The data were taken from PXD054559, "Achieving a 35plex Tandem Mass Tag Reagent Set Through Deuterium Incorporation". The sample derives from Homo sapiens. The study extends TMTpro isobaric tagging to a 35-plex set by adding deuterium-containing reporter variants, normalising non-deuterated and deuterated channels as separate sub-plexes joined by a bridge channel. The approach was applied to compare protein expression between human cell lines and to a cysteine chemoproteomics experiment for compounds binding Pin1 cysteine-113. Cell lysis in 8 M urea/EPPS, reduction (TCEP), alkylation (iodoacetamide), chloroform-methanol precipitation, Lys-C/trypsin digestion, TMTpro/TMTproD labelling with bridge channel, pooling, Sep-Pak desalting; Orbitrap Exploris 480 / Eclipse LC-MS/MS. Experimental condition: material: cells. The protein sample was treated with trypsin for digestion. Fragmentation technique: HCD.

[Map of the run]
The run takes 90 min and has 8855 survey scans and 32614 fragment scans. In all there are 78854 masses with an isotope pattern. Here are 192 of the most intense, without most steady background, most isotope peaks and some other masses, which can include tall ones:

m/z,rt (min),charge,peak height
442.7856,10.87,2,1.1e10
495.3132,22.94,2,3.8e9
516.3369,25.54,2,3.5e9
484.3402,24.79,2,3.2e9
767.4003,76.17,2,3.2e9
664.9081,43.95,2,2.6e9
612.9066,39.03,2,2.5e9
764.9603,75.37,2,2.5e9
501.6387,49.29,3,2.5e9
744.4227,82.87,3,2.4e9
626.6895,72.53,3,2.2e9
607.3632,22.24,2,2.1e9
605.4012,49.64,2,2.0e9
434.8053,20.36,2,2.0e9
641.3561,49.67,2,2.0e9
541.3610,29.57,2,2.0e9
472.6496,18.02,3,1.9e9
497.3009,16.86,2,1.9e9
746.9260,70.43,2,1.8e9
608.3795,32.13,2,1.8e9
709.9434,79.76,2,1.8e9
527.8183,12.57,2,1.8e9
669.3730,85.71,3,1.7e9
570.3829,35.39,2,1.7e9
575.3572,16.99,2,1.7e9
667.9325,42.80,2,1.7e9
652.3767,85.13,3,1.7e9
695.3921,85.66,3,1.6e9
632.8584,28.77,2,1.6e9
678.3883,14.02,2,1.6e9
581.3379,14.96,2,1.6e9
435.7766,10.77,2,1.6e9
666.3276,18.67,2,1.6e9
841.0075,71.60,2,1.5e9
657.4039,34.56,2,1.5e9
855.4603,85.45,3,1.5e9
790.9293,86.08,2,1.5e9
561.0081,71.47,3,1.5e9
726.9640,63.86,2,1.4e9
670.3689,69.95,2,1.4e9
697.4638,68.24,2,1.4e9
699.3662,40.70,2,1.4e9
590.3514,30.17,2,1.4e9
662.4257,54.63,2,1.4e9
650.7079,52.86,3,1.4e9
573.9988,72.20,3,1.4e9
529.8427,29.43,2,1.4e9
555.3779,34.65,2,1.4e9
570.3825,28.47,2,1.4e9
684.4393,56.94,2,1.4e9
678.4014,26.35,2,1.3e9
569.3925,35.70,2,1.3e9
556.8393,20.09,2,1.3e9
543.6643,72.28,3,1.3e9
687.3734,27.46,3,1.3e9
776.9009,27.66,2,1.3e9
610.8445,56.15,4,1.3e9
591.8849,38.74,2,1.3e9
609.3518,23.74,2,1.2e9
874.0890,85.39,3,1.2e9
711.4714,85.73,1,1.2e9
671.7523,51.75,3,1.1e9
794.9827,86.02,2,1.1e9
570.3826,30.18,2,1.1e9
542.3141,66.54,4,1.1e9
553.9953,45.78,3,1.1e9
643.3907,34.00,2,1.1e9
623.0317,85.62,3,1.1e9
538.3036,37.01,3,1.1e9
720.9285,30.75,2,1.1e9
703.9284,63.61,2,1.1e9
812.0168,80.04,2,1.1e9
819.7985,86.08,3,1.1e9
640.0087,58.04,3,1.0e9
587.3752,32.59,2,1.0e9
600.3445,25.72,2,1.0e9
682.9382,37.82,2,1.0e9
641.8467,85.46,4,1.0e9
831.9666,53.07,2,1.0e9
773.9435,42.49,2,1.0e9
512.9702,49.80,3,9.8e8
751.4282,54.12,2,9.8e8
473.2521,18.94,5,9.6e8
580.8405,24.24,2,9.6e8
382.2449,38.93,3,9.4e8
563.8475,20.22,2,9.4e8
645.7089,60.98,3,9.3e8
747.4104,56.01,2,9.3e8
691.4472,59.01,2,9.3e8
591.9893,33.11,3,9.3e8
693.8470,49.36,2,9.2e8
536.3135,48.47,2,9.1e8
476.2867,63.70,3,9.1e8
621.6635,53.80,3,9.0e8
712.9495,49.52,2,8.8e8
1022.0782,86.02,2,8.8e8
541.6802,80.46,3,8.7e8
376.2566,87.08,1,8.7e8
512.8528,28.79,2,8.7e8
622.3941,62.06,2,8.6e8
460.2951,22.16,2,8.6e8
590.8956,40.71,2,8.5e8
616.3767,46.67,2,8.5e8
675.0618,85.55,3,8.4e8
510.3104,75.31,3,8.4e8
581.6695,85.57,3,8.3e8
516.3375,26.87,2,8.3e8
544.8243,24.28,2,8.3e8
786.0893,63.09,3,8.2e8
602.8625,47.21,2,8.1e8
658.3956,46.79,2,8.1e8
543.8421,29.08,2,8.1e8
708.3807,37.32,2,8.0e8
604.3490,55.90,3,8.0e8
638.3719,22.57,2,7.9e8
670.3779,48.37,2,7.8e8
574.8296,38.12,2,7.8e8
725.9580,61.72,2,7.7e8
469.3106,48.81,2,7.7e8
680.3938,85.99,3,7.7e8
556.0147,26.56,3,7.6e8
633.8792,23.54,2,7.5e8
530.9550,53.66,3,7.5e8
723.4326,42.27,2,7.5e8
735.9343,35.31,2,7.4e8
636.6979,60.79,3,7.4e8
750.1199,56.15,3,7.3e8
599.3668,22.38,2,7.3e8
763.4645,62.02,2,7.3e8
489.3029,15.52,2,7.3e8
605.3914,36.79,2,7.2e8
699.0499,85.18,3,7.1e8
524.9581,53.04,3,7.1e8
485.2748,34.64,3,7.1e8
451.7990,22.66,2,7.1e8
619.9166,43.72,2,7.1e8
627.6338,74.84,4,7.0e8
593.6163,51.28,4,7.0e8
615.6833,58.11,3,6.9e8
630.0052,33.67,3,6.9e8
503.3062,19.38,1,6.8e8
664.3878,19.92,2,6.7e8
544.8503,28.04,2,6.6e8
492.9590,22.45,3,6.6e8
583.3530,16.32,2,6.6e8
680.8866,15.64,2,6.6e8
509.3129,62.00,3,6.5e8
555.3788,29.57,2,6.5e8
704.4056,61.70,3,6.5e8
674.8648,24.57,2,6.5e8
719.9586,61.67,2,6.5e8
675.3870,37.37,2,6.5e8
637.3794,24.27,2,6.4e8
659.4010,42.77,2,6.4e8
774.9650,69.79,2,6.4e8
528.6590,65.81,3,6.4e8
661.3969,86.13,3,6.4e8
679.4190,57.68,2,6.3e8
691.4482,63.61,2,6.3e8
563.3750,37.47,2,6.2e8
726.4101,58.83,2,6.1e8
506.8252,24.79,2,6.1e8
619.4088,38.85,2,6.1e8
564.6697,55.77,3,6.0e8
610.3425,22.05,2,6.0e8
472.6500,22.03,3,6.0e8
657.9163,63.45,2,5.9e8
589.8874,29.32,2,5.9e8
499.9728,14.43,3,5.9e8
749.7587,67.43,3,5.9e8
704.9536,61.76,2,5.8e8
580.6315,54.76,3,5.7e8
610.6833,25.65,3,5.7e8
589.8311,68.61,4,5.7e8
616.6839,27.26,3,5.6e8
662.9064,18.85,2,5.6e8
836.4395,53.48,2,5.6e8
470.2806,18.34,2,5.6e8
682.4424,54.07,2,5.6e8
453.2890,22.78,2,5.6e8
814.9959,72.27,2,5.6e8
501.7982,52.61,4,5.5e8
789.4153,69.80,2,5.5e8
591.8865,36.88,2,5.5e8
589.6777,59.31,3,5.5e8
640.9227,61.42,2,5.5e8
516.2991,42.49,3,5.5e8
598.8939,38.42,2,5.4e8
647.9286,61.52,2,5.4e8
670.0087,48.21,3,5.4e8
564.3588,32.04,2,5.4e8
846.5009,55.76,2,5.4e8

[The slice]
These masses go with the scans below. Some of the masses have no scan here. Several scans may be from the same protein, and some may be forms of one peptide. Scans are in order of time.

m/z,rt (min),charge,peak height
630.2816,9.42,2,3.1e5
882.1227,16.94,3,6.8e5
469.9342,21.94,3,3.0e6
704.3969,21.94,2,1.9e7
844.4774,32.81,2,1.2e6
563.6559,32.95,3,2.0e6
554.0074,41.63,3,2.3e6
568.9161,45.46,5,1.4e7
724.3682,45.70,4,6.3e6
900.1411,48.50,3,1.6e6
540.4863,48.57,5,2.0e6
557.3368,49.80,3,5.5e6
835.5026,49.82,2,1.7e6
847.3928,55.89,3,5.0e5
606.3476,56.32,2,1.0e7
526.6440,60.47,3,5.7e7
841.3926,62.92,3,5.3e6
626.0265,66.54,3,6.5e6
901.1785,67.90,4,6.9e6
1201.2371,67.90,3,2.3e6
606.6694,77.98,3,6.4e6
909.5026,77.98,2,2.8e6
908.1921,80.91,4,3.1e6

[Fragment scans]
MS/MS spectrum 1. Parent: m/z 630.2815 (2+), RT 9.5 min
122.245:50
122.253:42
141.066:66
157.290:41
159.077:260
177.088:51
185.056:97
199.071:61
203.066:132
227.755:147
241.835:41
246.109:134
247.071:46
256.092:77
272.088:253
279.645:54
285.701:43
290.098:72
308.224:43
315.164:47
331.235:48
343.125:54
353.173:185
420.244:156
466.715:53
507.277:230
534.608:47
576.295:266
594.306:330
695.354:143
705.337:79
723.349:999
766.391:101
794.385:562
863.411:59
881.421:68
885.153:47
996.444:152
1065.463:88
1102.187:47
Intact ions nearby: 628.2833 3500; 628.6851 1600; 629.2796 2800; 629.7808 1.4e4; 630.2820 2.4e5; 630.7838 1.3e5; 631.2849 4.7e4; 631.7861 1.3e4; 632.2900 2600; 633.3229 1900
First choice: [TMTpro]-DSSEASDSAS
Match confidence: very strong
Peak annotations: b(4) = 723.349; b(5) = 794.385; b(3) = 594.306; b(3)-H2O = 576.295; y(2)-H2O = 159.077; internal SDS-H2O = 272.088; b(2) = 507.277; b(1) = 420.244; b(7) = 996.444; a(4) = 695.354; y(3)-H2O = 246.109; internal SD = 203.066; a(5) = 766.391; internal SD-H2O = 185.056; b(8)-H2O = 1065.463; b(4)-H2O = 705.337; internal SDS = 290.098; b(6) = 881.421; b(6)-H2O = 863.411; y(2) = 177.088

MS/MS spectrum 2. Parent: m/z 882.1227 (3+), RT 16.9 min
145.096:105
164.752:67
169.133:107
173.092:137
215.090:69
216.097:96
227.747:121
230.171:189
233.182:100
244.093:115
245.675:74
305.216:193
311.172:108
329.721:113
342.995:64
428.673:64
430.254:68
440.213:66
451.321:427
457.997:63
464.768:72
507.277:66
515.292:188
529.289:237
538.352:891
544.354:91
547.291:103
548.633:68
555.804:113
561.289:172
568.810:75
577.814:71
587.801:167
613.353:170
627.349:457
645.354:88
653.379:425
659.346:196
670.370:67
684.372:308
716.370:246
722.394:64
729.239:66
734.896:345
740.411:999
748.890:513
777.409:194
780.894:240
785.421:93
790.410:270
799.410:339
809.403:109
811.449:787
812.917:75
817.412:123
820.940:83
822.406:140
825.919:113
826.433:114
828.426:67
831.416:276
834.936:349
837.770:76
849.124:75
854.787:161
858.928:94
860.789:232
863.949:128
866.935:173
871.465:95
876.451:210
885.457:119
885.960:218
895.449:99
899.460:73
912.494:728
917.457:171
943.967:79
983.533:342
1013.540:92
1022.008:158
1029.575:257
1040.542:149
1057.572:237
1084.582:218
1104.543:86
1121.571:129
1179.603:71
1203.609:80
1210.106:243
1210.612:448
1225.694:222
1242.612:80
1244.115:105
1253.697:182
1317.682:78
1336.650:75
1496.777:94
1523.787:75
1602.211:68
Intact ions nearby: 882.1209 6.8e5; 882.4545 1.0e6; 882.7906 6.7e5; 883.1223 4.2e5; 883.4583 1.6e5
First choice: [TMTpro]-M[Oxidation]RPNSNTPVNETATASDSK[TMTpro]
Match confidence: very strong
Peak annotations: y(4) = 740.411; y(2) = 538.352; y(5) = 811.449; y(6) = 912.494; y(1) = 451.321; y(3) = 653.379; y(7) = 983.533; b(12)++ = 831.416; b(10)++ = 716.370; b(11)++ = 780.894; b(7)-CH4SO = 1057.572; prec-CH4SO+++ = 860.789; y(8) = 1084.582; prec-NH3+++ = 876.451; b(9)++ = 659.346; tag ion = 305.216; b(9)-CH4SO = 1253.697; b(13)++ = 866.935; b(7)++ = 561.289; b(14)++ = 917.457; b(12)-H2O++ = 822.406; b(7) = 1121.571; internal PVN = 311.172; b(11)-CH4SO = 1496.777; b(2)-CH4SO = 544.354; b(7)-NH3 = 1104.543; b(15)-H2O++ = 943.967; b(9) = 1317.682; y(12) = 1523.787; y(13)++ = 812.917; internal PVNE = 440.213; y(4)-H2O = 722.394

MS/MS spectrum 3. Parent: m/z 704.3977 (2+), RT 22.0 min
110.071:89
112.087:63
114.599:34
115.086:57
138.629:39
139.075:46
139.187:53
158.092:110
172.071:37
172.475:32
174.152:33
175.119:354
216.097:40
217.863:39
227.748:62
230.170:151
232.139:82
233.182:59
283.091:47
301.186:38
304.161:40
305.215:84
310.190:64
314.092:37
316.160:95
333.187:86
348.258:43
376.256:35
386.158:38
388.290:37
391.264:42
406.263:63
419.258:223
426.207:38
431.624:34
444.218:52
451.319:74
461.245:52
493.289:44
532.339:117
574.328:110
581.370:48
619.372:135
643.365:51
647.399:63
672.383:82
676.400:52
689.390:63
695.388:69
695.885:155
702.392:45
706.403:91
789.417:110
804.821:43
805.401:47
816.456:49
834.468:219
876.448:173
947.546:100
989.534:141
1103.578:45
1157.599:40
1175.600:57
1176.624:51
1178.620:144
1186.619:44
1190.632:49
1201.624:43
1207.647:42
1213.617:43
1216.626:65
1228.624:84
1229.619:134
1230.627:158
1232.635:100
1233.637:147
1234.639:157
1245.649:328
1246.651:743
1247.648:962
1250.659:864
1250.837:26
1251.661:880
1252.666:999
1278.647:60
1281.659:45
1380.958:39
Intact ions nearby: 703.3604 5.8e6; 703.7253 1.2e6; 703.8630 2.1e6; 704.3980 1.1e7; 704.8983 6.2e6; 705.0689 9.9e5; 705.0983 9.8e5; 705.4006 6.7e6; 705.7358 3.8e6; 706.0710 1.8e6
First choice: [TMTpro]-NLSSQLQTGR
Match confidence: very strong
Peak annotations: y(1) = 175.119; b(1) = 419.258; b(5) = 834.468; y(8) = 876.448; prec-NH3++ = 695.885; y(9) = 989.534; b(3) = 619.372; b(2) = 532.339; y(5) = 574.328; y(1)-NH3 = 158.092; y(7) = 789.417; b(6) = 947.546; y(3)-NH3 = 316.160; b(4) = 706.403; y(3) = 333.187; tag ion = 305.215; y(2) = 232.139; prec-H2O++ = 695.388; imm R-NH3 = 112.087; y(4)-NH3 = 444.218; y(4) = 461.245; b(5)-H2O = 816.456; y(6) = 702.392; a(1) = 391.264

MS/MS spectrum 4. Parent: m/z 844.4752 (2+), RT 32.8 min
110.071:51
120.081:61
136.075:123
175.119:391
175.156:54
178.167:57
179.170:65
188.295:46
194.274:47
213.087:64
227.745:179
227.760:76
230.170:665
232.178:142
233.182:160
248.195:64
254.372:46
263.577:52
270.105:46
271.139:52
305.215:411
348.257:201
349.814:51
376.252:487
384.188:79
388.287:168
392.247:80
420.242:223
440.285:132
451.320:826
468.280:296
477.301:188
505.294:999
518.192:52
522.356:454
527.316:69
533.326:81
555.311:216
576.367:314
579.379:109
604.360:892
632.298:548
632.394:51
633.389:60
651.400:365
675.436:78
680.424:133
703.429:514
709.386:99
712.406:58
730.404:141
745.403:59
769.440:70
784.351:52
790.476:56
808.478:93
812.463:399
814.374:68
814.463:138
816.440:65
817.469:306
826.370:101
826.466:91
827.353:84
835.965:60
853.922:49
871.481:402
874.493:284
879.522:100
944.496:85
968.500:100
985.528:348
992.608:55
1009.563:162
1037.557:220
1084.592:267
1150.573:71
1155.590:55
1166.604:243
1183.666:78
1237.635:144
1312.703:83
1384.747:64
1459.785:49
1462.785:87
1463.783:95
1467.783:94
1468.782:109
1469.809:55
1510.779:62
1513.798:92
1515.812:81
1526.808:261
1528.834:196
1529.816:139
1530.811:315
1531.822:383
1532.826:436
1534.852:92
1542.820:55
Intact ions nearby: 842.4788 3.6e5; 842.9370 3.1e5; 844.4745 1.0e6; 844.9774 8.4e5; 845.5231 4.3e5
First choice: [TMTpro]-AEVVNGYEAK[TMTpro]
Match confidence: very strong
Peak annotations: b(2) = 505.294; b(3) = 604.360; y(1) = 451.320; b(4) = 703.429; b(1) = 376.252; y(2) = 522.356; tag ion = 305.215; y(5) = 871.481; y(3) = 651.400; y(6) = 985.528; a(3) = 576.367; b(5) = 817.469; b(6) = 874.493; y(7) = 1084.592; b(8) = 1166.604; b(7) = 1037.557; a(1) = 348.257; a(2) = 477.301; a(7) = 1009.563; b(9) = 1237.635; y(4) = 814.463; imm Y = 136.075; y(6)-NH3 = 968.500; y(9) = 1312.703; a(4) = 675.436; y(8) = 1183.666; y(3)-H2O = 633.389; prec-NH3++ = 835.965; internal VNG = 271.139

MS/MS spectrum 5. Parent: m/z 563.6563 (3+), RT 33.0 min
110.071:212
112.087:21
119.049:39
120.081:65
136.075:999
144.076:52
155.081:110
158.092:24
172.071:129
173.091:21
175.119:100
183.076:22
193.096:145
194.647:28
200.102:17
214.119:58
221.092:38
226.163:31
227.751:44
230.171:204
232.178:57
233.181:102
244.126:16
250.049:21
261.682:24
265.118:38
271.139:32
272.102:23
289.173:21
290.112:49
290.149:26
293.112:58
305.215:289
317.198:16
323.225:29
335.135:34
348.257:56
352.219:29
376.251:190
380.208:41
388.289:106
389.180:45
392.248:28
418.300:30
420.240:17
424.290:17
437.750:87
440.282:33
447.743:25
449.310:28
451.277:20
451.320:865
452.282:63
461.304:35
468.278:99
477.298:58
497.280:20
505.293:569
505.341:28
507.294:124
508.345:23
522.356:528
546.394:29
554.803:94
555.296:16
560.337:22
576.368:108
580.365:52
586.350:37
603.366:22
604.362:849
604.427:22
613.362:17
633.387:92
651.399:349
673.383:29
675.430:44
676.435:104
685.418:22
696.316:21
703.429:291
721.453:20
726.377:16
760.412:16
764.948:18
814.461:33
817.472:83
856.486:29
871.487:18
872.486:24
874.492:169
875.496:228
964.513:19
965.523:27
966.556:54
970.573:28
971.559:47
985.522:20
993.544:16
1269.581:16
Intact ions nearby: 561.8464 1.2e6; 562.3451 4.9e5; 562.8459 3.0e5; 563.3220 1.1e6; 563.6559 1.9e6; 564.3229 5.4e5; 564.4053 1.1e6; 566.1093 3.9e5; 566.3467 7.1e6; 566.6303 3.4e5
First choice: [TMTpro]-AEVVNGYEAK[TMTpro] selected as M+1
Match confidence: very strong
Peak annotations: imm Y = 136.075; y(1) = 451.320; b(3) = 604.362; b(2) = 505.293; y(2) = 522.356; y(3) = 651.399; b(4) = 703.429; tag ion = 305.215; b(6) 13C = 875.496; b(1) = 376.251; b(6) = 874.492; internal GY-CO = 193.096; internal NG = 172.071; a(3) = 576.368; y(3)-H2O = 633.387; b(5) = 817.472; a(2) = 477.298; internal YE = 293.112; internal VN = 214.119; a(1) = 348.257; internal NG-CO = 144.076; internal YE-CO = 265.118; internal GY = 221.092; b(3)-H2O = 586.350; internal NGY = 335.135; y(4) = 814.461; internal VNG = 271.139; y(1)++ = 226.163; b(6)-H2O = 856.486; y(2)++ = 261.682; y(5) 13C = 872.486; b(4)-H2O = 685.418; y(6) = 985.522; y(5) = 871.487; y(3)-H2O++ = 317.198

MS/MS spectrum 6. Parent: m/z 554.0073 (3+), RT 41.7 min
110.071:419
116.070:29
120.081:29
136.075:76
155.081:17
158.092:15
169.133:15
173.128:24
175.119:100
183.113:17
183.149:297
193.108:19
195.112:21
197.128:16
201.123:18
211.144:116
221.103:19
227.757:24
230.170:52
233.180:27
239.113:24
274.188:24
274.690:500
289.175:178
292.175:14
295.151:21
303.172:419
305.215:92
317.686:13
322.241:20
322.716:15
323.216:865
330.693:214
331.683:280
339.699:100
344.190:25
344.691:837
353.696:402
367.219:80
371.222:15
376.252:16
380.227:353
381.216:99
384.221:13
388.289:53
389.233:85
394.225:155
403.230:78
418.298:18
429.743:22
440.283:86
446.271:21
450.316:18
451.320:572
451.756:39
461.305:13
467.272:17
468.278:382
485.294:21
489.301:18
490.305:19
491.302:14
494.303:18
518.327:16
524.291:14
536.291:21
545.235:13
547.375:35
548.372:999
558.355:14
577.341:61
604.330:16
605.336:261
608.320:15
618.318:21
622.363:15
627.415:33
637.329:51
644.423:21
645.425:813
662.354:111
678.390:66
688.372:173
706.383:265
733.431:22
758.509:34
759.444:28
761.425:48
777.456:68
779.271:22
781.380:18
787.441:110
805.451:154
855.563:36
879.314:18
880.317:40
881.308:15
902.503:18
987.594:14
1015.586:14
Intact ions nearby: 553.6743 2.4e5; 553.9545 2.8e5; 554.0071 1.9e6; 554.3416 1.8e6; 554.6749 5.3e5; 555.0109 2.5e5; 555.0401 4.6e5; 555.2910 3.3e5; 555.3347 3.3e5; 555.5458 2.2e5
First choice: [TMTpro]-YHTVPLPPK[TMTpro]
Match confidence: very strong
Peak annotations: y(2) = 548.372; y(3)++ = 323.216; b(3)-H2O++ = 344.691; y(3) = 645.425; y(1) = 451.320; y(2)++ = 274.690; imm H = 110.071; b(2)++ = 303.172; b(3)++ = 353.696; b(1) = 468.278; internal PL-CO = 183.149; b(3) = 706.383; b(2) = 605.336; b(3)-H2O = 688.372; b(4)-H2O++ = 394.225; b(4) = 805.451; internal PL = 211.144; b(4)-H2O = 787.441; tag ion = 305.215; a(1) = 440.283; b(4)++ = 403.230; imm Y = 136.075; a(4) = 777.456; a(3) = 678.390; a(2) = 577.341; b(5)++ = 451.756; y(5) = 855.563; y(4) = 758.509; y(3)-H2O = 627.415; internal TV-CO = 173.128; internal HT = 239.113; internal PP = 195.112; internal HT-H2O = 221.103; internal TV = 201.123; b(5) = 902.503; internal TV-H2O = 183.113; internal VP = 197.128; internal VP-CO = 169.133; b(6) = 1015.586; a(6) = 987.594

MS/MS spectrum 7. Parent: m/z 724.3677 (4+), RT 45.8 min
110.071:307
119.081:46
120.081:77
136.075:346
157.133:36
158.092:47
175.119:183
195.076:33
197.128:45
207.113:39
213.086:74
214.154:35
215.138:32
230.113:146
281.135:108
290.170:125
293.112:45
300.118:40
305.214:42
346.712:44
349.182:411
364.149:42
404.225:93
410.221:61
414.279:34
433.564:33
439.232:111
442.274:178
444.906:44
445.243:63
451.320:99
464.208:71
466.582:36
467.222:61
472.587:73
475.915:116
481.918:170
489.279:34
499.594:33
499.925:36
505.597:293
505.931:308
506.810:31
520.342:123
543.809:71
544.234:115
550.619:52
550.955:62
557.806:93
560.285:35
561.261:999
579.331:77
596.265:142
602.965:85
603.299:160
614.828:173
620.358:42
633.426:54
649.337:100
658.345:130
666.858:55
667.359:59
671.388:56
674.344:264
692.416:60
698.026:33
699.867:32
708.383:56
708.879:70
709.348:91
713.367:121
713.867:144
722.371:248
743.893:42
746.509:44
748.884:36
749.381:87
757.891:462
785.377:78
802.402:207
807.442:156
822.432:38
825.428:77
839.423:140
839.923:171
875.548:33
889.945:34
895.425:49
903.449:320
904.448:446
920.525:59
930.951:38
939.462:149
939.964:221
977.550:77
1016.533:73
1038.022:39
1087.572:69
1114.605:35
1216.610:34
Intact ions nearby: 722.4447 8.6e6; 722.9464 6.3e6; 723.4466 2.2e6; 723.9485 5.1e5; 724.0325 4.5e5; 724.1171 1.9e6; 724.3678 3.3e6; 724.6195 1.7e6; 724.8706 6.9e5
First choice: [TMTpro]-HHLDLGHNSQAYEALTQIPDSSR selected as M+1
Match confidence: very strong
Peak annotations: y(5) = 561.261; b(11)++ = 757.891; y(8) 13C = 904.448; y(3) = 349.182; imm Y = 136.075; y(8) = 903.449; b(11)+++ 13C = 505.931; imm H = 110.071; b(11)+++ = 505.597; y(6) = 674.344; b(10)++ = 722.371; b(14)++ 13C = 939.964; y(7) = 802.402; y(1) = 175.119; b(1) = 442.274; b(8)++ = 614.828; b(12)++ 13C = 839.923; b(10)+++ = 481.918; b(13)+++ 13C = 603.299; b(4) = 807.442; b(14)++ = 939.462; internal TQ = 230.113; b(10)-NH3++ = 713.867; b(12)++ = 839.423; b(9)++ = 658.345; b(2)++ = 290.170; b(10)-H2O++ = 713.367; y(5)-NH3 = 544.234; b(9)+++ = 439.232; y(5)++ = 281.135; b(9)-H2O++ = 649.337; b(7)++ = 557.806; b(4)++ = 404.225; b(11)-NH3++ = 749.381; b(13)+++ = 602.965; y(7)-NH3 = 785.377; b(2) = 579.331; b(6) = 977.550; internal PD = 213.086; y(9) = 1016.533; y(4) = 464.208; y(10) = 1087.572; b(8)+++ = 410.221; b(3) = 692.416; b(5) = 920.525; b(13)-NH3++ = 895.425; y(1)-NH3 = 158.092; internal YE = 293.112; internal LT-H2O = 197.128; b(3)++ = 346.712; internal AYE = 364.149; tag ion = 305.214; internal PDS = 300.118; b(16)-NH3++ = 1038.022; b(14)-NH3++ = 930.951; b(11)-H2O++ = 748.884; b(7) = 1114.605; b(6)++ = 489.279; a(1) = 414.279; y(11) = 1216.610; b(16)+++ = 698.026; internal LT = 215.138

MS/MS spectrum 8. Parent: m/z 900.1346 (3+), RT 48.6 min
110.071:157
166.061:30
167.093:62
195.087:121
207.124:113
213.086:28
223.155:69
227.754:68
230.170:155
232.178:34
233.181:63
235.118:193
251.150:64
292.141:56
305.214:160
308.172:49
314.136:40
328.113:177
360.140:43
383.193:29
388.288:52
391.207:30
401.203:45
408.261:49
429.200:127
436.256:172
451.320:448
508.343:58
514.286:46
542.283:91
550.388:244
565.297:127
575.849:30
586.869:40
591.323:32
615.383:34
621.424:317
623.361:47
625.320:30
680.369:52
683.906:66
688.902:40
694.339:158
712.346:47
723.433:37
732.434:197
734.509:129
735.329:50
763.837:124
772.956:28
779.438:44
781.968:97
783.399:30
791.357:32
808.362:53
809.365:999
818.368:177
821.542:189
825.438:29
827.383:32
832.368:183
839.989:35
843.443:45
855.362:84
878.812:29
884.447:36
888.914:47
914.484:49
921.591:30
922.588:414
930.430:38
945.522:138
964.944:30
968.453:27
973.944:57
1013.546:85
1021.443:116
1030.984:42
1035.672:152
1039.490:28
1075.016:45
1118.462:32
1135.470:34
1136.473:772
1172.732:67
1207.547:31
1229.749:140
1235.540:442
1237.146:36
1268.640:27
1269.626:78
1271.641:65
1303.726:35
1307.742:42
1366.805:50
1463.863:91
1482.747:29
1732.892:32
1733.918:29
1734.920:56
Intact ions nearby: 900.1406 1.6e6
First choice: [TMTpro]-MEEDPDDVPHGHITSLAVK[TMTpro]
Match confidence: very strong
Peak annotations: b(4) = 809.365; b(7) = 1136.473; y(1) = 451.320; b(8) = 1235.540; y(6) = 922.588; y(3) = 621.424; y(2) = 550.388; y(11)++ = 732.434; internal PH = 235.118; y(5) = 821.542; b(12)++ = 832.368; internal DPD = 328.113; b(1) = 436.256; tag ion = 305.214; b(3) = 694.339; imm H = 110.071; y(7) = 1035.672; y(9) = 1229.749; y(15)++ = 945.522; y(4) = 734.509; b(2) = 565.297; internal PHGH = 429.200; b(11)++ = 763.837; internal HG = 195.087; b(6) = 1021.443; internal PH-CO = 207.124; y(12)++ = 781.968; internal PHGHI = 542.283; y(11) = 1463.863; internal HI-CO = 223.155; y(8) = 1172.732; y(10)++ = 683.906; internal HI = 251.150; internal HG-CO = 167.093; b(15)-H2O++ = 973.944; internal PHG = 292.141; b(10)++ = 735.329; y(10) = 1366.805; a(1) = 408.261; internal GHI = 308.172; b(13)++ = 888.914; b(17)++ = 1075.016; y(8)++ = 586.869; b(14)-H2O++ = 930.430; y(11)-H2O++ = 723.433; y(9)++ = 615.383; b(7)-H2O = 1118.462; b(4)-H2O = 791.357; a(8) = 1207.547; internal VPHG = 391.207; y(12)-H2O++ = 772.956; b(16)++ = 1039.490; internal DP = 213.086

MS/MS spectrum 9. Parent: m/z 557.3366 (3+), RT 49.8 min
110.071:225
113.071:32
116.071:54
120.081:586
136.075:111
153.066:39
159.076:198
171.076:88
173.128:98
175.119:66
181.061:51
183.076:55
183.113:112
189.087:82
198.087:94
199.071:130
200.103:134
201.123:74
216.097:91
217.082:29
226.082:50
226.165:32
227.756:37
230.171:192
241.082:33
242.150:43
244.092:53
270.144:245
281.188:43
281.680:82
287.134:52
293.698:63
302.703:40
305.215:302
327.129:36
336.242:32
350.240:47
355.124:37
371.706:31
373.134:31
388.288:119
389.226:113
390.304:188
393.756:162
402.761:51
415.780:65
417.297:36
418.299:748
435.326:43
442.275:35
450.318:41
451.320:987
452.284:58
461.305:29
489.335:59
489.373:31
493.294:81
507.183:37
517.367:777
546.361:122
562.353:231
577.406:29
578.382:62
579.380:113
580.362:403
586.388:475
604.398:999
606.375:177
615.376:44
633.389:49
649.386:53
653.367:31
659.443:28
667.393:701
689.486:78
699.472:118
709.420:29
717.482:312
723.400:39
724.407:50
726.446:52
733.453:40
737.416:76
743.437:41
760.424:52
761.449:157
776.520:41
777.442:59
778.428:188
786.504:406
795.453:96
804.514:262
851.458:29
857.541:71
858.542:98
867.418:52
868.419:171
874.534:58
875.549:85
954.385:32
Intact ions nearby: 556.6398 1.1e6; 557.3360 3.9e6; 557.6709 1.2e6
First choice: [TMTpro]-LVSLSAQSEK[TMTpro]
Match confidence: very strong
Peak annotations: b(3) = 604.398; y(1) = 451.320; b(2) = 517.367; b(1) = 418.299; y(3) = 667.393; b(3)-H2O = 586.388; b(5)-H2O = 786.504; y(2) = 580.362; b(4) = 717.482; tag ion = 305.215; b(5) = 804.514; y(2)-H2O = 562.353; internal SA = 159.076; y(4)-NH3 = 778.428; a(1) = 390.304; internal AQ = 200.103; internal SE-H2O = 199.071; b(4)-H2O = 699.472; y(4)-H2O++ = 389.226; internal SL-H2O = 183.113; internal SL-CO = 173.128; y(4) = 795.453; internal QS-H2O = 198.087; internal QS = 216.097; b(6) = 875.549; internal SE-CO = 189.087; y(2)-H2O++ = 281.680; a(4) = 689.486; internal SL = 201.123; b(6)-H2O = 857.541; y(4)-H2O = 777.442; y(3)-H2O = 649.386; internal SAQ = 287.134; a(5) = 776.520; y(1)++ = 226.165; a(2) = 489.373; internal SE = 217.082

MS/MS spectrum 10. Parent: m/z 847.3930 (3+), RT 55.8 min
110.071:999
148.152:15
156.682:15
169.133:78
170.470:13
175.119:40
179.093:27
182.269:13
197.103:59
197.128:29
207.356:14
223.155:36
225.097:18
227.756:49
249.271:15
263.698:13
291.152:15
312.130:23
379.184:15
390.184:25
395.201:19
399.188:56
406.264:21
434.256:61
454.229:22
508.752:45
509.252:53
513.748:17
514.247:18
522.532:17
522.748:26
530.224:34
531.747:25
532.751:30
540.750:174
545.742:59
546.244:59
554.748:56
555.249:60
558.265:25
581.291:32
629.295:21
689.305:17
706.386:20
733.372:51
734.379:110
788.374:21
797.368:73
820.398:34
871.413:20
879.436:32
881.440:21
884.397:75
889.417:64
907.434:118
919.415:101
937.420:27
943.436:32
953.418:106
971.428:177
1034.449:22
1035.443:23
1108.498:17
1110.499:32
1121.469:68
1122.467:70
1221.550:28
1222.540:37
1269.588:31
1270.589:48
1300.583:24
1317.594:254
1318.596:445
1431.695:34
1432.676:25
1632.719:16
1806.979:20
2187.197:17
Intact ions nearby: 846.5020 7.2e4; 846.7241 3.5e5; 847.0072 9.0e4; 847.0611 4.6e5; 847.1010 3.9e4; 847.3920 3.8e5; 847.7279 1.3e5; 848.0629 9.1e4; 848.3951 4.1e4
First choice: [TMTpro]-EM[Oxidation]TDSSHIPVSDMVMYGYR selected as M+2
Match confidence: very strong
Peak annotations: imm H = 110.071; y(11) 13C = 1318.596; y(11) = 1317.594; b(6) = 971.428; b(6)-CH4SO = 907.434; b(4)-CH4SO 13C = 734.379; b(6)-H2O = 953.418; y(7) = 919.415; internal PV-CO = 169.133; b(5) = 884.397; b(4) = 797.368; y(9) 13C = 1122.467; y(9) = 1121.469; b(1) = 434.256; b(7)++ 13C = 555.249; internal SH-CO = 197.103; b(7)-H2O++ 13C = 546.244; b(7)-H2O++ = 545.742; b(7)++ = 554.748; internal PVSD = 399.188; b(4)-CH4SO = 733.372; y(1) = 175.119; b(5)-CH4SO = 820.398; internal PVSDM = 530.224; a(6) = 943.436; b(2) = 581.291; prec++ = 1269.588; internal PV = 197.128; y(4) = 558.265; internal SSH = 312.130; y(8) = 1034.449; a(1) = 406.264; y(6) = 788.374; internal PVSDMV = 629.295; y(3) = 395.201; internal SH = 225.097; y(5) = 689.305; b(7) = 1108.498

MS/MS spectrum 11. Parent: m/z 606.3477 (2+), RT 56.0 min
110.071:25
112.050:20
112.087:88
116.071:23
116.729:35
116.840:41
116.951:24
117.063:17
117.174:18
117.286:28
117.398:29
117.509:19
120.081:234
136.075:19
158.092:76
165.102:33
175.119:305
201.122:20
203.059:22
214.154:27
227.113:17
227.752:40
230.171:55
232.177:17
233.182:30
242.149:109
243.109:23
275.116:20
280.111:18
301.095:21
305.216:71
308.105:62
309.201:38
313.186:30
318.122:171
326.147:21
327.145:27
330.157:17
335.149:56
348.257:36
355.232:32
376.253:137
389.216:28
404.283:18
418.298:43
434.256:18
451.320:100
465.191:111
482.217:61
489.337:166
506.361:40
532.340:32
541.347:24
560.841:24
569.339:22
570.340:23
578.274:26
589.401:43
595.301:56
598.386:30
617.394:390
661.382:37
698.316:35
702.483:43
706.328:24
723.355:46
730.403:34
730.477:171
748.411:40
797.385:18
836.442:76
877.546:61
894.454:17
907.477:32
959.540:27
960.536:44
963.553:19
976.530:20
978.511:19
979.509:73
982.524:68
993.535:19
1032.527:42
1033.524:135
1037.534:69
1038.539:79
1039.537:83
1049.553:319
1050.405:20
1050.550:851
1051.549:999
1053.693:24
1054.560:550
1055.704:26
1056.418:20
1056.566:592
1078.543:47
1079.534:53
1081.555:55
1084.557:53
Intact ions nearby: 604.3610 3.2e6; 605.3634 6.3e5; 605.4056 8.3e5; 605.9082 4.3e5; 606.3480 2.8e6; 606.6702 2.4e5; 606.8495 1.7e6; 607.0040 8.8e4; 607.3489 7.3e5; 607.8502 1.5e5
First choice: [TMTpro]-ALQIFC[Carbamidomethyl]R
Match confidence: very strong
Peak annotations: b(3) = 617.394; y(1) = 175.119; imm F = 120.081; b(4) = 730.477; y(2)-NH3 = 318.122; b(2) = 489.337; b(1) = 376.253; y(3)-NH3 = 465.191; imm R-NH3 = 112.087; y(6) = 836.442; y(1)-NH3 = 158.092; tag ion = 305.216; y(3) = 482.217; b(5) = 877.546; y(2) = 335.149; y(4) = 595.301; y(5) = 723.355; a(3) = 589.401; a(4) = 702.483; a(1) = 348.257; internal LQI = 355.232; internal QIF = 389.216; y(4)-NH3 = 578.274; y(5)-NH3 = 706.328

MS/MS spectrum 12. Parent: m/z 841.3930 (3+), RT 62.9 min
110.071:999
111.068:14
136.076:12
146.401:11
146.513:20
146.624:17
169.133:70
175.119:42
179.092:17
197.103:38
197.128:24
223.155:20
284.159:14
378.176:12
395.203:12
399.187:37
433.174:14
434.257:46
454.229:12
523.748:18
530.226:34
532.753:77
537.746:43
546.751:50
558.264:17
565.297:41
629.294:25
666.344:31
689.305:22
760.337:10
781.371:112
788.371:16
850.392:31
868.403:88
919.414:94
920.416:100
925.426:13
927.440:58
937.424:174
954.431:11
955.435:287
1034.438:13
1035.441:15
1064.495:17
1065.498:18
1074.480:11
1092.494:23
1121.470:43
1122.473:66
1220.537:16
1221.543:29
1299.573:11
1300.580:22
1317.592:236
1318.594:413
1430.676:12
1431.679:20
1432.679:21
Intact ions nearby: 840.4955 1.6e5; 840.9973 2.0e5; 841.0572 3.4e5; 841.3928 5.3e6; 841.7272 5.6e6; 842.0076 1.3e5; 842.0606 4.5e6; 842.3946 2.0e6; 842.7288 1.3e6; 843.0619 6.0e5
First choice: [TMTpro]-EMTDSSHIPVSDMVMYGYR
Match confidence: very strong
Peak annotations: imm H = 110.071; b(6) = 955.435; y(11) = 1317.592; b(6)-H2O = 937.424; b(4) = 781.371; y(7) 13C = 920.416; y(7) = 919.414; b(5) = 868.403; internal PV-CO = 169.133; a(6) = 927.440; b(7)++ = 546.751; b(1) = 434.257; y(9) = 1121.470; b(7)-H2O++ = 537.746; y(1) = 175.119; b(2) = 565.297; internal PVSD = 399.187; internal PVSDM = 530.226; b(3) = 666.344; b(5)-H2O = 850.392; internal PVSDMV = 629.294; internal PV = 197.128; b(7) = 1092.494; y(5) = 689.305; y(12) 13C2 = 1432.679; y(12) 13C = 1431.679; b(16)++ = 1064.495; y(4) = 558.264; y(10) = 1220.537; y(6) = 788.371; y(8) 13C = 1035.441; internal PVS = 284.159; internal VSDM = 433.174; y(8) = 1034.438; y(3) = 395.203; imm Y = 136.076; y(12) = 1430.676; y(3)-NH3 = 378.176; b(7)-H2O = 1074.480; y(11)-H2O = 1299.573

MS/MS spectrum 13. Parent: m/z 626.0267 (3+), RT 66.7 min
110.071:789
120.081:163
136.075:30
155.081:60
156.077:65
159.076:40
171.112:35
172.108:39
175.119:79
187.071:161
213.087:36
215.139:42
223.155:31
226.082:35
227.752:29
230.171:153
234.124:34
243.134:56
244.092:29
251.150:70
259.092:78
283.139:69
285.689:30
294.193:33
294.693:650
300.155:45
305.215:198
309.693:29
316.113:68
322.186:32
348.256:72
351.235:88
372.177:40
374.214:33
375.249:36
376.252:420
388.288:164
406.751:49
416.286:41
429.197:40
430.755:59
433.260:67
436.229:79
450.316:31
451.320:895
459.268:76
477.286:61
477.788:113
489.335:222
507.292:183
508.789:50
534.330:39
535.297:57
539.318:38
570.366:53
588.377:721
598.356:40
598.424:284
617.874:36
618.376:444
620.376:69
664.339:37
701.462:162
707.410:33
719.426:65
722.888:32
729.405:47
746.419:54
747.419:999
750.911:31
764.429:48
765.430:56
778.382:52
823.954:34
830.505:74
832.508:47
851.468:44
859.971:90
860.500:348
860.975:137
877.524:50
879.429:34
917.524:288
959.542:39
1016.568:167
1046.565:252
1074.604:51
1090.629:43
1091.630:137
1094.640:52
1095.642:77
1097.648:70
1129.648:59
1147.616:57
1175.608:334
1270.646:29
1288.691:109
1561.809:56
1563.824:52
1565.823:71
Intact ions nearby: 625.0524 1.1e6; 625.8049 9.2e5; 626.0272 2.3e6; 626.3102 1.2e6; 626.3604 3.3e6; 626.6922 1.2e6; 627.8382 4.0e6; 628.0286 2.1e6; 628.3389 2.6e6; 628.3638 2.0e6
First choice: [TMTpro]-ALEELGEELHK[TMTpro]
Match confidence: very strong
Peak annotations: b(4) = 747.419; y(1) = 451.320; imm H = 110.071; y(2) = 588.377; y(2)++ = 294.693; b(3) = 618.376; b(1) = 376.252; b(5) = 860.500; b(8) = 1175.608; b(6) = 917.524; b(7) = 1046.565; b(2) = 489.335; tag ion = 305.215; y(6) = 1016.568; y(3) = 701.462; internal GE = 187.071; b(9) = 1288.691; y(3)++ = 351.235; internal EE = 259.092; y(4) = 830.505; a(1) = 348.256; internal LH = 251.150; internal GEE = 316.113; a(4) = 719.426; y(7) = 1129.648; a(8) = 1147.616; internal LE = 243.134; y(2)-H2O = 570.366; y(6)++ = 508.789; y(4)-H2O++ = 406.751; a(5) = 832.508; b(4)-H2O = 729.405; internal ELG = 300.155; internal LE-CO = 215.139; internal GE-CO = 159.076; internal LEE = 372.177; internal EELG = 429.197; y(5) = 959.542; internal LG = 171.112; internal LH-CO = 223.155; y(10)++ = 750.911

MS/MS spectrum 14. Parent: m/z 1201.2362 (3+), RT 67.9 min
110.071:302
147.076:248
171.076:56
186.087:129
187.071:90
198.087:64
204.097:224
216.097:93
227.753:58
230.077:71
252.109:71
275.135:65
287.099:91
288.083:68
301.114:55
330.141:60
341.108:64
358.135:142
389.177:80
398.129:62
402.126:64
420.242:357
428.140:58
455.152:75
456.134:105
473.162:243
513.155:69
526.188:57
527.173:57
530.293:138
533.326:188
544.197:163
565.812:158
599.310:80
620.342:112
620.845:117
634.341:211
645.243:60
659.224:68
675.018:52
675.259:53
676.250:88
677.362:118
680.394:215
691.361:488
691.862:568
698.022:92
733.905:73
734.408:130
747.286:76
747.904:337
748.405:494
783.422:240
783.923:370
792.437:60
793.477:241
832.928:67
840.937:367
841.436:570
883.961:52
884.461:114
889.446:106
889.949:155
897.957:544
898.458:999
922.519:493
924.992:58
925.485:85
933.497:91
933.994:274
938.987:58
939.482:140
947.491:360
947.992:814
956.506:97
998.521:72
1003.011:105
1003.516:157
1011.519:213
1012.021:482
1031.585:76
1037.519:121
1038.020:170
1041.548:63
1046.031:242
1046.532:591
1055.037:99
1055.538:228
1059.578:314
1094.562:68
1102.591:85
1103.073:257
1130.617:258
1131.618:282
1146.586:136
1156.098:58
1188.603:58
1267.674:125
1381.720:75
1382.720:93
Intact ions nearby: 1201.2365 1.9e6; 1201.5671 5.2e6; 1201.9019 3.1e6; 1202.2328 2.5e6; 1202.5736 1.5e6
First choice: [TMTpro]-DLFLEHAHNLADNVQSISTENTTADGDNAGQ
Match confidence: very strong
Peak annotations: b(13)++ 13C = 898.458; b(16)-NH3++ = 1046.532; b(12)++ 13C = 841.436; b(9)++ 13C = 691.862; b(13)++ = 897.957; b(10)++ 13C = 748.405; b(5) = 922.519; b(9)++ = 691.361; b(15)++ 13C = 1012.021; b(11)++ 13C = 783.923; b(12)++ = 840.937; b(14)++ = 947.491; b(1) = 420.242; b(10)++ = 747.904; b(6) = 1059.578; imm H = 110.071; b(7) 13C = 1131.618; b(7) = 1130.617; b(17)-NH3++ = 1103.073; y(1) = 147.076; b(16)-H2O++ = 1046.031; b(4) = 793.477; b(11)++ = 783.422; b(16)++ 13C = 1055.538; y(2) = 204.097; b(3) = 680.394; b(15)++ = 1011.519; b(8)++ = 634.341; b(2) = 533.326; y(6)-NH3 = 544.197; b(7)++ = 565.812; b(15)-NH3++ 13C = 1003.516; b(13)-NH3++ 13C = 889.949; internal GDNA = 358.135; b(6)++ = 530.293; b(18)-NH3++ = 1146.586; y(2)-H2O = 186.087; b(8) = 1267.674; b(13)-NH3++ = 889.446; b(15)-NH3++ = 1003.011; b(16)++ = 1055.037; internal QS = 216.097; b(9) 13C = 1382.720; internal GDN = 287.099; y(2)-NH3 = 187.071; y(7) = 676.250; y(4) = 389.177; y(8) = 747.286; a(6) = 1031.585; b(9) = 1381.720; internal DN = 230.077; internal HN = 252.109; internal DGD = 288.083; y(7)-NH3 = 659.224; y(3) = 275.135; internal DGDN = 402.126; internal QS-H2O = 198.087; b(14)-NH3++ = 938.987; internal ADN = 301.114

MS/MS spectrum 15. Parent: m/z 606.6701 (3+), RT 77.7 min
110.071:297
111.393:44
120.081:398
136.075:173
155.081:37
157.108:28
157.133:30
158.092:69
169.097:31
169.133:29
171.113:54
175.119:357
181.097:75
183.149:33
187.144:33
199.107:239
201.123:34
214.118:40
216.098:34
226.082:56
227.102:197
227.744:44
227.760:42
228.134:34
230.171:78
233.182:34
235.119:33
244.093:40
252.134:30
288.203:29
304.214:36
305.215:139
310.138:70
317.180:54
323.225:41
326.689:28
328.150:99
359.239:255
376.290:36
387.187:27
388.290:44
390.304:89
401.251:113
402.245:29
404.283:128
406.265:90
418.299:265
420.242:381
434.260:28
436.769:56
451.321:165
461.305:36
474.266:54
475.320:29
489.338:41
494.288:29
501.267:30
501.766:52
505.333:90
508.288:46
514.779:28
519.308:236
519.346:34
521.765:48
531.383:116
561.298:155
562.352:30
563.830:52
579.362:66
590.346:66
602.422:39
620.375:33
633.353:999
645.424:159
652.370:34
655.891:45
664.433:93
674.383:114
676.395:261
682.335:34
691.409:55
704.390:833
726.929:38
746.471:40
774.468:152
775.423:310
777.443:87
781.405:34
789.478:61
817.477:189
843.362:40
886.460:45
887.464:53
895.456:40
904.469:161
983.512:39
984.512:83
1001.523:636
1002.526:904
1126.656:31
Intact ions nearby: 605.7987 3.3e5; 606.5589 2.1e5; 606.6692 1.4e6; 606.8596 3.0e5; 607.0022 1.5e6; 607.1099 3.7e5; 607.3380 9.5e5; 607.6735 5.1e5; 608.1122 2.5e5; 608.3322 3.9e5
First choice: [TMTpro]-DVNALPETLSDALR
Match confidence: very strong
Peak annotations: b(3) = 633.353; b(4) = 704.390; y(9) = 1001.523; b(1) = 420.242; y(1) = 175.119; y(7) = 775.423; a(4) = 676.395; y(3) = 359.239; internal PE-CO = 199.107; b(2) = 519.308; internal PE = 227.102; b(5) = 817.477; y(8) = 904.469; y(5) = 561.298; tag ion = 305.215; y(6) = 674.383; internal PET = 328.150; internal PET-H2O = 310.138; y(1)-NH3 = 158.092; a(5) = 789.478; y(4) = 474.266; y(8)-H2O = 886.460; internal VN = 214.118; y(9)-H2O = 983.512; internal LS = 201.123; y(9)++ = 501.267; y(2) = 288.203; y(1)-H2O = 157.108; internal LSDA = 387.187

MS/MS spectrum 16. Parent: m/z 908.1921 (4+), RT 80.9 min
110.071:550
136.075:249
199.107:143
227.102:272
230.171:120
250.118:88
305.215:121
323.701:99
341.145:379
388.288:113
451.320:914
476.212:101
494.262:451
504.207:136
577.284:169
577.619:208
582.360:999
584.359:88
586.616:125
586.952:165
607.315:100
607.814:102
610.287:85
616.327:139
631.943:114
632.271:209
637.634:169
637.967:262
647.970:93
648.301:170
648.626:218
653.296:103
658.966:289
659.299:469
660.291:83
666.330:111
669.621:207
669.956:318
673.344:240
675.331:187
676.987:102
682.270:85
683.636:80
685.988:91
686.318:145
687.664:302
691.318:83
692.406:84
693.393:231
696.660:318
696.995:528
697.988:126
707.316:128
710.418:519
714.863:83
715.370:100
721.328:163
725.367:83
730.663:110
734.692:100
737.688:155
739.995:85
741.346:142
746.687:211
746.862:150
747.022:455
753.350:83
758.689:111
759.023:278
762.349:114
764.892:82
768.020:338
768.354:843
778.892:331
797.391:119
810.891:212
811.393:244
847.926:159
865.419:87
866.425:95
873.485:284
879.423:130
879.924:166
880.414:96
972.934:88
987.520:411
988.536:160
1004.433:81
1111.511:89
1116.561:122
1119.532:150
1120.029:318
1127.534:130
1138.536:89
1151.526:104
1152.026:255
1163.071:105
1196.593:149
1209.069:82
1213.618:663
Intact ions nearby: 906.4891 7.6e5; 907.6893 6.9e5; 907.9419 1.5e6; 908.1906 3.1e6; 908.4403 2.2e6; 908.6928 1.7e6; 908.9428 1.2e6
First choice: [TMTpro]-NARPEDLMNM[Oxidation]QHCNLLCLPENYQMK[TMTpro]
Match confidence: moderate
Lower-ranked matches: [TMTpro]-NARPEDLMNM[Oxidation]QHCNLLCLPNEYQMK[TMTpro] [very weak]
Peak annotations, taking the likeliest candidate: y(2) = 582.360; y(1) = 451.320; y(7) = 1213.618; imm H = 110.071; b(15)+++ 13C = 696.995; y(3) = 710.418; b(14)+++ 13C = 659.299; b(6)++ = 494.262; b(6) = 987.520; internal PEN = 341.145; b(15)+++ = 696.660; b(14)+++ = 658.966; y(4) = 873.485; imm Y = 136.075; b(11)++ 13C = 811.393; b(9)++ = 673.344; y(3)-NH3 = 693.393; b(11)++ = 810.891; internal PENYQ = 632.271; b(12)++ 13C = 879.924; b(12)+++ 13C = 586.952; b(10)++ = 746.862; y(7)-NH3 = 1196.593; b(8)++ = 616.327; internal PENY = 504.207; b(12)++ = 879.423; b(12)+++ = 586.616; y(6) = 1116.561; tag ion = 305.215; b(8)-NH3++ = 607.814; y(7)++ = 607.315; b(3)++ = 323.701; y(3)-H2O = 692.406; b(18)++ = 1209.069

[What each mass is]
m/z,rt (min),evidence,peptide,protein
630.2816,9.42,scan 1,[TMTpro]-DSSEASDSAS,NAA10
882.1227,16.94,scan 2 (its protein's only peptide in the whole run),[TMTpro]-M[Oxidation]RPNSNTPVNETATASDSK[TMTpro],ZNF609 (rests on one peptide)
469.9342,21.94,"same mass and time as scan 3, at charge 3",[TMTpro]-NLSSQLQTGR,MDN1
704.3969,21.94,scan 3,[TMTpro]-NLSSQLQTGR,MDN1
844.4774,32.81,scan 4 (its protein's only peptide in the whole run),[TMTpro]-AEVVNGYEAK[TMTpro],ANKRD13A (rests on one peptide)
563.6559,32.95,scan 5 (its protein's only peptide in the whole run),[TMTpro]-AEVVNGYEAK[TMTpro] selected as M+1,ANKRD13A (rests on one peptide)
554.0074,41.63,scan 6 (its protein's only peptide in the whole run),[TMTpro]-YHTVPLPPK[TMTpro],TMEM126B (rests on one peptide)
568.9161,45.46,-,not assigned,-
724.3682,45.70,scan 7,[TMTpro]-HHLDLGHNSQAYEALTQIPDSSR selected as M+1,NUP160
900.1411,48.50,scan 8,[TMTpro]-MEEDPDDVPHGHITSLAVK[TMTpro],NAA10
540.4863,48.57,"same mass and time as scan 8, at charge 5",[TMTpro]-MEEDPDDVPHGHITSLAVK[TMTpro],NAA10
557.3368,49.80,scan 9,[TMTpro]-LVSLSAQSEK[TMTpro],KIF7
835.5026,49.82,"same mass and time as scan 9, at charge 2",[TMTpro]-LVSLSAQSEK[TMTpro],KIF7
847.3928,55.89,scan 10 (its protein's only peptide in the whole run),[TMTpro]-EM[Oxidation]TDSSHIPVSDMVMYGYR selected as M+2,PNKP (rests on one peptide)
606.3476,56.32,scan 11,[TMTpro]-ALQIFC[Carbamidomethyl]R,NUP160
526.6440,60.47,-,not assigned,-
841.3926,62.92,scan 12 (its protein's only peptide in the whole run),[TMTpro]-EMTDSSHIPVSDMVMYGYR,PNKP (rests on one peptide)
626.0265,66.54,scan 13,[TMTpro]-ALEELGEELHK[TMTpro],KIF7
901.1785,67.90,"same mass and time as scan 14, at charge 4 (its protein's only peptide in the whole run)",[TMTpro]-DLFLEHAHNLADNVQSISTENTTADGDNAGQ,CEBPG (rests on one peptide)
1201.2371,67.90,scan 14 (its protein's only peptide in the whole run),[TMTpro]-DLFLEHAHNLADNVQSISTENTTADGDNAGQ,CEBPG (rests on one peptide)
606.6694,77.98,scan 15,[TMTpro]-DVNALPETLSDALR,MDN1
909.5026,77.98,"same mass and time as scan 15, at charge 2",[TMTpro]-DVNALPETLSDALR,MDN1
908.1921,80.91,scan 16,[TMTpro]-NARPEDLMNM[Oxidation]QHCNLLCLPENYQMK[TMTpro] (uncertain),"NAA10, if the peptide is right"

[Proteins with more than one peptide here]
- Scans 1 and 8: 2 peptides of N-alpha-acetyltransferase 10 (NAA10, P41227). These scans cover residues 60-78 and 226-235 of its 235 residues. Scan 16 may belong here too.
- Scans 3 and 15: 2 peptides of Midasin (MDN1, Q9NU22). These scans cover residues 3269-3278 and 5571-5584 of its 5596 residues.
- Scans 7 and 11: 2 peptides of Nuclear pore complex protein Nup160 (NUP160, Q12769). These scans cover residues 475-481 and 1007-1029 of its 1436 residues.
- Scans 9 and 13: 2 peptides of Kinesin-like protein KIF7 (KIF7, Q2M1P5). These scans cover residues 810-819 and 928-938 of its 1343 residues.